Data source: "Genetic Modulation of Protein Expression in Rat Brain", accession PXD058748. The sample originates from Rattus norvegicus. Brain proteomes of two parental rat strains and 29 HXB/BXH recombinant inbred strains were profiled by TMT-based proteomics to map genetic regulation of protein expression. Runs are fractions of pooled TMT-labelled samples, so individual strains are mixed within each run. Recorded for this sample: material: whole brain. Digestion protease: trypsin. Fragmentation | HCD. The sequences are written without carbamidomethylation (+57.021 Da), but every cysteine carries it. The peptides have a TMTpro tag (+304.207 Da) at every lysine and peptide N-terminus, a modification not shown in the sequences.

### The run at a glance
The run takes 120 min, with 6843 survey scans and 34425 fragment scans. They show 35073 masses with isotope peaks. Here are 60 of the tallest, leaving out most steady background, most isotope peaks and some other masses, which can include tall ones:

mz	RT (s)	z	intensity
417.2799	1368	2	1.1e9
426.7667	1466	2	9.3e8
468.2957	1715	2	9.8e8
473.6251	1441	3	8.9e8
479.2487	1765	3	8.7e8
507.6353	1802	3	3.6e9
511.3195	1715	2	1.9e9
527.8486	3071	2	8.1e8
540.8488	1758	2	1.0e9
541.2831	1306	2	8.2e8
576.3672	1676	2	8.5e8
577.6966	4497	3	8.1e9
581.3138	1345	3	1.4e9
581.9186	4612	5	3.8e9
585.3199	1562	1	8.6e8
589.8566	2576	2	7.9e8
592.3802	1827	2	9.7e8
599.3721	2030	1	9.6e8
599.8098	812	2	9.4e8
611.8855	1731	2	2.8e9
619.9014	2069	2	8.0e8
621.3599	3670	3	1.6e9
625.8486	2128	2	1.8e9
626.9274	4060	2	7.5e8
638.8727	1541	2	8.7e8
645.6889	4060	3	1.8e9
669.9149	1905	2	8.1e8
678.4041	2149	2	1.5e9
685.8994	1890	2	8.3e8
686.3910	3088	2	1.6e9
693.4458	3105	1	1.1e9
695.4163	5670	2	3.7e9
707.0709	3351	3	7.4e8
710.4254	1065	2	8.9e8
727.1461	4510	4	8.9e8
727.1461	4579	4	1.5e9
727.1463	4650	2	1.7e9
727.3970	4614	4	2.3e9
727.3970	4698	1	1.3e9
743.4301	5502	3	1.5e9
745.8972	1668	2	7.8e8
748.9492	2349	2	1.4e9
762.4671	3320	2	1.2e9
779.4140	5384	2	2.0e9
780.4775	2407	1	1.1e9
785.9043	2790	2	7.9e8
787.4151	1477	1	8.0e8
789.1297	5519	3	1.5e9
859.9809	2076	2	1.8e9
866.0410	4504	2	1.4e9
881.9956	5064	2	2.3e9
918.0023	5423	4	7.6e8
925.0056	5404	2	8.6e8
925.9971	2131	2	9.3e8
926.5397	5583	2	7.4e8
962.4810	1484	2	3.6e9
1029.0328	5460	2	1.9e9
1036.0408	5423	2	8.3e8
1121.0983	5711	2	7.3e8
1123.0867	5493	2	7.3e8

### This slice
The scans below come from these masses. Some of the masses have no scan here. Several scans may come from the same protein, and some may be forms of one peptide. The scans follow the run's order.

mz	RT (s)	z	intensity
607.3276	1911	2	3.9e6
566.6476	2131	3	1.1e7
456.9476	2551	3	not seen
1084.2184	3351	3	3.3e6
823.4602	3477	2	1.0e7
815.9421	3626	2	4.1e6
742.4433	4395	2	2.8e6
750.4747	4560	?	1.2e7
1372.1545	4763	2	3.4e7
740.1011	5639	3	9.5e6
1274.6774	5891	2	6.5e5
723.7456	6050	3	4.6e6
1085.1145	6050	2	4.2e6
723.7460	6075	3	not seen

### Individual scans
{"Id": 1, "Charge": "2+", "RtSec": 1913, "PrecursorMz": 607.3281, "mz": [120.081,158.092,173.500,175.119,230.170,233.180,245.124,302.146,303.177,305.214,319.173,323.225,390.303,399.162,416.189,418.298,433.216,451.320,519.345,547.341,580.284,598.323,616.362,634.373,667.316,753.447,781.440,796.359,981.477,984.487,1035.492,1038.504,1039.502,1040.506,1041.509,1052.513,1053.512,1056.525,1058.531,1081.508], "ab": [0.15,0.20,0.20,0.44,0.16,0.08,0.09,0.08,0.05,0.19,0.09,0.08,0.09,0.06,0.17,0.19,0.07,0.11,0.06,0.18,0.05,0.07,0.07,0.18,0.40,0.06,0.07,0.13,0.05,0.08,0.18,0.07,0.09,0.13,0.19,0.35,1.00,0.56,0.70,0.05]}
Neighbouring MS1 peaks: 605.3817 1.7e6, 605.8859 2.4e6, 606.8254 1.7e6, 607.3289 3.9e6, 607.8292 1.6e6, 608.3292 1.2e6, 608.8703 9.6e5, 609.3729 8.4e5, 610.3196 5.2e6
Top candidate: LESFNGSR (99%)
Protein: BRISC and BRCA1-A complex member 1 (Babam1, Q5XIJ6)
Interpreted peaks: 175.119 = y(1)+, 319.173 = y(3)+, 433.216 = y(4)+, 580.284 = y(5)+, 667.316 = y(6)+, 796.359 = y(7)+, 418.298 = b(1)+, 547.341 = b(2)+, 634.373 = b(3)+, 781.440 = b(4)+, 158.092 = y(1)-NH3+, 245.124 = y(2)-NH3+, 302.146 = y(3)-NH3+, 416.189 = y(4)-NH3+, 616.362 = b(3)-H2O+, 390.303 = a(1)+, 519.345 = a(2)+, 753.447 = a(4)+, 598.323 = precursor-H2O++, 120.081 = immonium F, 305.214 = tag ion

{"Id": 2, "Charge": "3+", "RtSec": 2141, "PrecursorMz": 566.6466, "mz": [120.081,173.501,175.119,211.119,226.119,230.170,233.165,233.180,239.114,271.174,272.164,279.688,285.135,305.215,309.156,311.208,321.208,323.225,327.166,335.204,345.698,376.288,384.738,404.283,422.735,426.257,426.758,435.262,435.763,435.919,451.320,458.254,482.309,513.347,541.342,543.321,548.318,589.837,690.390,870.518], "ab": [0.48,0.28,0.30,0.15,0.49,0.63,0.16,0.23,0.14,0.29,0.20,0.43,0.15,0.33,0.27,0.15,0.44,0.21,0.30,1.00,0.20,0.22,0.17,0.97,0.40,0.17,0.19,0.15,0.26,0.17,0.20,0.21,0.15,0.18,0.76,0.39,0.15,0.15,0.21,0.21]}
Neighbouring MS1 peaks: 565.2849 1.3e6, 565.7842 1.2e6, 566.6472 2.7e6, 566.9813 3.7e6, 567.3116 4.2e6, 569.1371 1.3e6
Top candidate: VHQVTPQTHFIS (90%)
Protein: PITH domain-containing protein 1 (Pithd1, A0A8I6AJ04)
Interpreted peaks: 404.283 = b(1)+, 541.342 = b(2)+, 271.174 = b(2)++, 335.204 = b(3)++, 384.738 = b(4)++, 435.262 = b(5)++, 426.257 = b(5)-H2O++, 376.288 = a(1)+, 513.347 = a(2)+, 309.156 = TPQ-H2O internal, 327.166 = TPQ internal, 120.081 = immonium F, 305.215 = tag ion

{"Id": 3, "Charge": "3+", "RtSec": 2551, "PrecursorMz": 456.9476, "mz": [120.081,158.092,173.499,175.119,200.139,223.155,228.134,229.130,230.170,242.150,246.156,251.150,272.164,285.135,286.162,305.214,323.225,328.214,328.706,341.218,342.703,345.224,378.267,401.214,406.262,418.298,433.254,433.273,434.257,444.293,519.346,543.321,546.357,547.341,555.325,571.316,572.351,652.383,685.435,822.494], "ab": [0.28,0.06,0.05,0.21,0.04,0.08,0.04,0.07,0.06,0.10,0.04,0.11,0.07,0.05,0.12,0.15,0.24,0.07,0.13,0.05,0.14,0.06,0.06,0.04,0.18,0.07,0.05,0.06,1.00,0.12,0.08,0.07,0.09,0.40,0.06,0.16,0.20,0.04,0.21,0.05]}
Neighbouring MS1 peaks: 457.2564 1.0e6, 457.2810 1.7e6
Top candidate: ELHLQVVAR (99%)
Protein: Conserved oligomeric Golgi complex subunit 5 (Cog5, A0A8I6G993)
Interpreted peaks: 175.119 = y(1)+, 246.156 = y(2)+, 345.224 = y(3)+, 444.293 = y(4)+, 572.351 = y(5)+, 685.435 = y(6)+, 822.494 = y(7)+, 434.257 = b(1)+, 547.341 = b(2)+, 342.703 = b(3)++, 158.092 = y(1)-NH3+, 229.130 = y(2)-NH3+, 555.325 = y(5)-NH3+, 406.262 = a(1)+, 519.346 = a(2)+, 200.139 = QV-CO internal, 223.155 = LH-CO internal, 228.134 = QV internal, 242.150 = LQ internal, 251.150 = LH internal, 341.218 = LQV internal, 305.214 = tag ion

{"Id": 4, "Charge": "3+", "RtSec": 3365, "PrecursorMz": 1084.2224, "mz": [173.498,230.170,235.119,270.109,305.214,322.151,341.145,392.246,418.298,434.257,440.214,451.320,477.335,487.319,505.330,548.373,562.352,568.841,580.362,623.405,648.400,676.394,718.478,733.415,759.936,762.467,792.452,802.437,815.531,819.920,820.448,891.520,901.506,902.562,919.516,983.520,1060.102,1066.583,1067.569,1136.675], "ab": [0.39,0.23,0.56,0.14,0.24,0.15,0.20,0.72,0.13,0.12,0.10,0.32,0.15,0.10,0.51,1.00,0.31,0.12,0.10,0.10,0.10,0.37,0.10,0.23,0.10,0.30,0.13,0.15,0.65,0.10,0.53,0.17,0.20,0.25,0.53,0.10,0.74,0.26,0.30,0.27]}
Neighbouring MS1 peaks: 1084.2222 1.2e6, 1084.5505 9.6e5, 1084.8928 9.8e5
Top candidate: LGSSSSNSSGGSAEYPGDAVPHSPGLPK (90%)
Protein: Pancreatic progenitor cell differentiation and proliferation factor (Ppdpf, Q5PR01)
Interpreted peaks: 451.320 = y(1)+, 548.373 = y(2)+, 718.478 = y(4)+, 815.531 = y(5)+, 902.562 = y(6)+, 1136.675 = y(8)+, 568.841 = y(8)++, 418.298 = b(1)+, 562.352 = b(3)+, 270.109 = PGD internal, 322.151 = PHS internal, 341.145 = PGDA internal, 440.214 = PGDAV internal, 305.214 = tag ion

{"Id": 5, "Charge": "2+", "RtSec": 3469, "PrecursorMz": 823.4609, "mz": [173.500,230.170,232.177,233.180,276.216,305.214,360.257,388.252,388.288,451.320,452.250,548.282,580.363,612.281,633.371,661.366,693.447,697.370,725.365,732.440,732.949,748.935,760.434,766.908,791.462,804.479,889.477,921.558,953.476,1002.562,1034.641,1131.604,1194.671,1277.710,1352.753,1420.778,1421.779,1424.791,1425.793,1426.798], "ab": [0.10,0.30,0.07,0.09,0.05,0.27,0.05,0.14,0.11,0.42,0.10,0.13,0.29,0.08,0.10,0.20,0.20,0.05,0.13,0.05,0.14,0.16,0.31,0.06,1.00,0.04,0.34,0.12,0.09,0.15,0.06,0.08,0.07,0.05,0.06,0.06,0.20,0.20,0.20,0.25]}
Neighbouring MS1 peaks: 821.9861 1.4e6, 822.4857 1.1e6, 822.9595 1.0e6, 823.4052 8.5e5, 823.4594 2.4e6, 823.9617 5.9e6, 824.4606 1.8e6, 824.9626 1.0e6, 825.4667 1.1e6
Top candidate: M(+15.99)CLVEIEK (99%)
Protein: NADH-ubiquinone oxidoreductase 75 kDa subunit, mitochondrial (Ndufs1, Q66HF1)
Interpreted peaks: 451.320 = y(1)+, 580.363 = y(2)+, 693.447 = y(3)+, 921.558 = y(5)+, 1034.641 = y(6)+, 1194.671 = y(7)+, 452.250 = b(1)+, 612.281 = b(2)+, 725.365 = b(3)+, 953.476 = b(5)+, 804.479 = y(4)-H2O+, 548.282 = b(2)-CH4SO+, 661.366 = b(3)-CH4SO+, 760.434 = b(4)-CH4SO+, 889.477 = b(5)-CH4SO+, 1002.562 = b(6)-CH4SO+, 1131.604 = b(7)-CH4SO+, 697.370 = a(3)+, 791.462 = precursor-CH4SO++, 305.214 = tag ion

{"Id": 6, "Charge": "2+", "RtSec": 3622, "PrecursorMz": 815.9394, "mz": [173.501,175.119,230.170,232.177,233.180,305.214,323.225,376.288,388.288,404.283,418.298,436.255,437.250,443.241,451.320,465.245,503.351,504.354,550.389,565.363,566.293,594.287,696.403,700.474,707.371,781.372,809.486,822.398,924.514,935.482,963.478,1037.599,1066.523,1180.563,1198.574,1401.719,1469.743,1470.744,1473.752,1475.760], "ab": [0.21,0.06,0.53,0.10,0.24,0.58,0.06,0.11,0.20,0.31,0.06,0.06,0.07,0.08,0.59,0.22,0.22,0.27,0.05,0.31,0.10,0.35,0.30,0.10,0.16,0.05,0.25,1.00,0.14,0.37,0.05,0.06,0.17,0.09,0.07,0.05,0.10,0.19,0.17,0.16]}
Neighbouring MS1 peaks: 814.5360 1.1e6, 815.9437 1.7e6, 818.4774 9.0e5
Top candidate: CELDIMNK (99%)
Protein: Protein cereblon (Crbn, Q56AP7)
Interpreted peaks: 451.320 = y(1)+, 565.363 = y(2)+, 696.403 = y(3)+, 809.486 = y(4)+, 924.514 = y(5)+, 1037.599 = y(6)+, 465.245 = b(1)+, 594.287 = b(2)+, 707.371 = b(3)+, 822.398 = b(4)+, 935.482 = b(5)+, 1066.523 = b(6)+, 1180.563 = b(7)+, 437.250 = a(1)+, 566.293 = a(2)+, 305.214 = tag ion

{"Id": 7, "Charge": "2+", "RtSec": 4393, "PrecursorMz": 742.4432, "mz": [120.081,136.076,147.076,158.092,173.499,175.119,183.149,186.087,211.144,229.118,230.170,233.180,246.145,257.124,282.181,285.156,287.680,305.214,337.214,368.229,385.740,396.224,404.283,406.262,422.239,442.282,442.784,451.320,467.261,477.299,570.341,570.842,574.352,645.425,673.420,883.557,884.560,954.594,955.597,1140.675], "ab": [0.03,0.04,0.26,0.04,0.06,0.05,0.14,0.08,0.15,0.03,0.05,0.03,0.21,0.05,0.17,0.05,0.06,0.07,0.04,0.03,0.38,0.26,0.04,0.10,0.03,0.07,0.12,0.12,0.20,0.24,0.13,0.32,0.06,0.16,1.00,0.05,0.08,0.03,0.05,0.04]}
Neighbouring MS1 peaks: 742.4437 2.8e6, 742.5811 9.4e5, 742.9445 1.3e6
Top candidate: TAPVPLANAVVQ (99%)
Protein: MYG1 exonuclease (Myg1, Q641W2)
Interpreted peaks: 147.076 = y(1)+, 246.145 = y(2)+, 406.262 = b(1)+, 477.299 = b(2)+, 574.352 = b(3)+, 673.420 = b(4)+, 883.557 = b(6)+, 954.594 = b(7)+, 229.118 = y(2)-NH3+, 645.425 = a(4)+, 257.124 = ANA internal, 282.181 = PLA internal, 285.156 = NAV internal, 396.224 = PLAN internal, 467.261 = PLANA internal, 305.214 = tag ion

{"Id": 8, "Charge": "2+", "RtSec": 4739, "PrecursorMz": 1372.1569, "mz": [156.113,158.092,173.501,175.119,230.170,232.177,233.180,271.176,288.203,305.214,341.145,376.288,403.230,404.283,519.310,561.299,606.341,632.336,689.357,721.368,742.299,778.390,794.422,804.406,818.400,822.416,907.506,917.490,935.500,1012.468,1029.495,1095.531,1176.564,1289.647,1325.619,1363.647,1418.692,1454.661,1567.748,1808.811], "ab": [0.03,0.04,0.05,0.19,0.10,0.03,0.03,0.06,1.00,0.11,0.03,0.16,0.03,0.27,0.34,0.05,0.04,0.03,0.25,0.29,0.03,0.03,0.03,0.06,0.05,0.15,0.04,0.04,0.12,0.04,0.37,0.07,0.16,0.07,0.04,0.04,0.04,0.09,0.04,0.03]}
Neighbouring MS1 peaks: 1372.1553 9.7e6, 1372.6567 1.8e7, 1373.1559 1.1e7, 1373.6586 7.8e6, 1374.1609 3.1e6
Top candidate: VDSDTLCTEEIFPNEGAGTDLR (99%)
Protein: NADH-ubiquinone oxidoreductase 75 kDa subunit, mitochondrial (Ndufs1, Q66HF1)
Interpreted peaks: 175.119 = y(1)+, 288.203 = y(2)+, 403.230 = y(3)+, 561.299 = y(5)+, 632.336 = y(6)+, 689.357 = y(7)+, 818.400 = y(8)+, 1029.495 = y(10)+, 1176.564 = y(11)+, 1289.647 = y(12)+, 1418.692 = y(13)+, 1808.811 = y(16)+, 404.283 = b(1)+, 519.310 = b(2)+, 606.341 = b(3)+, 721.368 = b(4)+, 822.416 = b(5)+, 935.500 = b(6)+, 1095.531 = b(7)+, 1325.619 = b(9)+, 1454.661 = b(10)+, 1567.748 = b(11)+, 158.092 = y(1)-NH3+, 271.176 = y(2)-NH3+, 1012.468 = y(10)-NH3+, 804.406 = b(5)-H2O+, 917.490 = b(6)-H2O+, 376.288 = a(1)+, 794.422 = a(5)+, 907.506 = a(6)+, 1363.647 = precursor-NH3++, 341.145 = PNE internal, 305.214 = tag ion

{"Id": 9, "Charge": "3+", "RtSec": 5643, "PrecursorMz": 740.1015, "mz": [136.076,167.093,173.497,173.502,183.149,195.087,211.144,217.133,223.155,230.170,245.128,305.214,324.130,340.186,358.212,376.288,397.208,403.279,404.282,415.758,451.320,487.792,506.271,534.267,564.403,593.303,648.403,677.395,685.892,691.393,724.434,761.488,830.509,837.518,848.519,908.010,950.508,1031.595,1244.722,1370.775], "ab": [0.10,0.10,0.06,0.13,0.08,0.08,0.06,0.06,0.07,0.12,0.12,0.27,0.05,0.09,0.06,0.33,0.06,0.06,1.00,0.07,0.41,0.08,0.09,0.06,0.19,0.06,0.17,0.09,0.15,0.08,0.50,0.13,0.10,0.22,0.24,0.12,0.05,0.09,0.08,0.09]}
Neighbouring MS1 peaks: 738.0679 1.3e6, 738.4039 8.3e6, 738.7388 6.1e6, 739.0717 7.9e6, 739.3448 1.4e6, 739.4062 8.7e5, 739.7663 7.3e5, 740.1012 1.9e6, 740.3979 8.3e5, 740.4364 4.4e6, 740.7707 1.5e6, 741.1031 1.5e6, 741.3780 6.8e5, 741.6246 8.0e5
Top candidate: VPFLSPLEGHICLK (99%)
Protein: Anillin, actin binding protein (Anln, A0A8I6AE50)
Interpreted peaks: 451.320 = y(1)+, 564.403 = y(2)+, 724.434 = y(3)+, 837.518 = y(4)+, 487.792 = y(5)++, 1031.595 = y(6)+, 1370.775 = y(9)+, 685.892 = y(9)++, 908.010 = y(13)++, 404.282 = b(1)+, 648.403 = b(3)+, 761.488 = b(4)+, 848.519 = b(5)+, 1244.722 = b(9)+, 691.393 = b(10)++, 830.509 = b(5)-H2O+, 376.288 = a(1)+, 167.093 = GH-CO internal, 183.149 = PL-CO internal, 195.087 = GH internal, 211.144 = PL internal, 217.133 = PF-CO internal, 245.128 = PF internal, 324.130 = EGH internal, 340.186 = PLE internal, 358.212 = PFL internal, 397.208 = PLEG internal, 534.267 = PLEGH internal, 305.214 = tag ion

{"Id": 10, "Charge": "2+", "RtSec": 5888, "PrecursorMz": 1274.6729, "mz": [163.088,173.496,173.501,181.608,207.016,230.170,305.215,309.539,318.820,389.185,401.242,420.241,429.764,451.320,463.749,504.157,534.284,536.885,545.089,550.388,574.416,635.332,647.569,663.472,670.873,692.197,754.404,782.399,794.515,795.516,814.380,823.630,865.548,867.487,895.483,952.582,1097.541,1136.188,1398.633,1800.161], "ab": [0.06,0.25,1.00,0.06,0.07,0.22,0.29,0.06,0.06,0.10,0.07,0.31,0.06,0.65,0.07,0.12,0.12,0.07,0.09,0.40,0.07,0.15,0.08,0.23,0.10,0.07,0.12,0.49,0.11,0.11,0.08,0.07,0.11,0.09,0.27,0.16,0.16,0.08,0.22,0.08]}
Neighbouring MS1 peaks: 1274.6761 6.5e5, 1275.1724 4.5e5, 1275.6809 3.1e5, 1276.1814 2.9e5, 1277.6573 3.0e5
Top candidate: DGGTFISDADDVVSAMIVK (99%)
Protein: Protein IWS1 homolog (Iws1, Q3SWT4)
Interpreted peaks: 451.320 = y(1)+, 550.388 = y(2)+, 663.472 = y(3)+, 794.515 = y(4)+, 865.548 = y(5)+, 952.582 = y(6)+, 420.241 = b(1)+, 534.284 = b(3)+, 635.332 = b(4)+, 782.399 = b(5)+, 895.483 = b(6)+, 1097.541 = b(8)+, 1398.633 = b(11)+, 754.404 = a(5)+, 867.487 = a(6)+, 389.185 = VSAM internal, 305.215 = tag ion, 795.516 = y(4)+ iso1

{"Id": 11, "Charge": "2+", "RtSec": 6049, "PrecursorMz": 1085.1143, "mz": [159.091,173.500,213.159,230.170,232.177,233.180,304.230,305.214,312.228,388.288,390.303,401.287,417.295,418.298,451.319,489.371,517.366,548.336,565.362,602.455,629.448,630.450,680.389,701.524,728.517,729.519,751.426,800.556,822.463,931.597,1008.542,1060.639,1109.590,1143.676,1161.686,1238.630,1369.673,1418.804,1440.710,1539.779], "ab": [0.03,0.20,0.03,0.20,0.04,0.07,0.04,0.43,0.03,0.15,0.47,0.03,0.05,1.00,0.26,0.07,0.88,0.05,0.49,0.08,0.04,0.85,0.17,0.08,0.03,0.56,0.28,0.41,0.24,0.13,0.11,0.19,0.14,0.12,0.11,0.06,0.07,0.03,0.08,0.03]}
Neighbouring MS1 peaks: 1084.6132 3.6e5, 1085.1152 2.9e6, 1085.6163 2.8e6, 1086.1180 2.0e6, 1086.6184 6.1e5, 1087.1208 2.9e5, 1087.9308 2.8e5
Top candidate: IVLVAMETWAADNK (99%)
Protein: ADAM metallopeptidase domain 22 (Adam22, A0A8I5Y6E8)
Interpreted peaks: 451.319 = y(1)+, 565.362 = y(2)+, 680.389 = y(3)+, 751.426 = y(4)+, 822.463 = y(5)+, 1008.542 = y(6)+, 1109.590 = y(7)+, 1238.630 = y(8)+, 1369.673 = y(9)+, 1440.710 = y(10)+, 1539.779 = y(11)+, 418.298 = b(1)+, 517.366 = b(2)+, 630.450 = b(3)+, 729.519 = b(4)+, 800.556 = b(5)+, 931.597 = b(6)+, 1060.639 = b(7)+, 1161.686 = b(8)+, 1418.804 = b(10)+, 548.336 = y(2)-NH3+, 1143.676 = b(8)-H2O+, 390.303 = a(1)+, 489.371 = a(2)+, 602.455 = a(3)+, 701.524 = a(4)+, 213.159 = VL internal, 312.228 = VLV internal, 159.091 = immonium W, 305.214 = tag ion

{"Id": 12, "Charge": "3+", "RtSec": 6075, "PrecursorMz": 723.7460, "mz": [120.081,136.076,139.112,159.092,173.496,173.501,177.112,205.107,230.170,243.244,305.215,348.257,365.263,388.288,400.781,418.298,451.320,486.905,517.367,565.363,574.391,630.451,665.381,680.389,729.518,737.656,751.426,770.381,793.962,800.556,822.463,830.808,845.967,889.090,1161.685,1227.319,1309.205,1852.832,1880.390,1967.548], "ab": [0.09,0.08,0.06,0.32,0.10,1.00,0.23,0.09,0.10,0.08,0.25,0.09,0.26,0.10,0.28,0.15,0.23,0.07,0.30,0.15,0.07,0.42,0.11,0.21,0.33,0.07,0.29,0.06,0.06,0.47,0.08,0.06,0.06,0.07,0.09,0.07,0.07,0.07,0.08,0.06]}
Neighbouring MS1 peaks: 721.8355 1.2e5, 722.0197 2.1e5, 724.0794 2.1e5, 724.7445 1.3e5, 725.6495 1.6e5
Same neutral mass as scan 11, at another charge and at about the same time. Shared peaks include that scan's b(4)+, b(5)+, b(8)+, y(1)+, y(2)+, y(3)+, y(4)+ and y(5)+.
Top candidate: IVLVAMETWAADNK (99%)
Protein: ADAM metallopeptidase domain 22 (Adam22, A0A8I5Y6E8)
Interpreted peaks: 451.320 = y(1)+, 565.363 = y(2)+, 680.389 = y(3)+, 751.426 = y(4)+, 822.463 = y(5)+, 418.298 = b(1)+, 517.367 = b(2)+, 630.451 = b(3)+, 729.518 = b(4)+, 800.556 = b(5)+, 1161.685 = b(8)+, 159.092 = immonium W, 305.215 = tag ion

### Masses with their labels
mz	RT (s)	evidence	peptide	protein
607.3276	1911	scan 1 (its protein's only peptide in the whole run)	LESFNGSR	Babam1 (rests on one peptide)
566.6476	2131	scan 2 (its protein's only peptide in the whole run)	VHQVTPQTHFIS	Pithd1 (rests on one peptide)
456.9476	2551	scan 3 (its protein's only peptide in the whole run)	ELHLQVVAR	Cog5 (rests on one peptide)
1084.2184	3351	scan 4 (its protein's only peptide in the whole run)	LGSSSSNSSGGSAEYPGDAVPHSPGLPK	Ppdpf (rests on one peptide)
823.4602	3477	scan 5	M(+15.99)CLVEIEK	Ndufs1
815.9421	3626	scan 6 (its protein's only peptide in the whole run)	CELDIMNK	Crbn (rests on one peptide)
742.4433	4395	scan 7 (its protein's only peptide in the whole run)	TAPVPLANAVVQ	Myg1 (rests on one peptide)
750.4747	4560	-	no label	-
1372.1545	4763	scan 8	VDSDTLCTEEIFPNEGAGTDLR	Ndufs1
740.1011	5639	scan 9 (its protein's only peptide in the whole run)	VPFLSPLEGHICLK	Anln (rests on one peptide)
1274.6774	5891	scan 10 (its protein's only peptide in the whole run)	DGGTFISDADDVVSAMIVK	Iws1 (rests on one peptide)
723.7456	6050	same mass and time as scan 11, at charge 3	IVLVAMETWAADNK	Adam22
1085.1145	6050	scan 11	IVLVAMETWAADNK	Adam22
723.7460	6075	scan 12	IVLVAMETWAADNK	Adam22

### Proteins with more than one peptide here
- Scans 5 and 8: 2 peptides of NADH-ubiquinone oxidoreductase 75 kDa subunit, mitochondrial (Ndufs1, Q66HF1). These scans cover residues 77-84 and 361-382 of its 727 residues.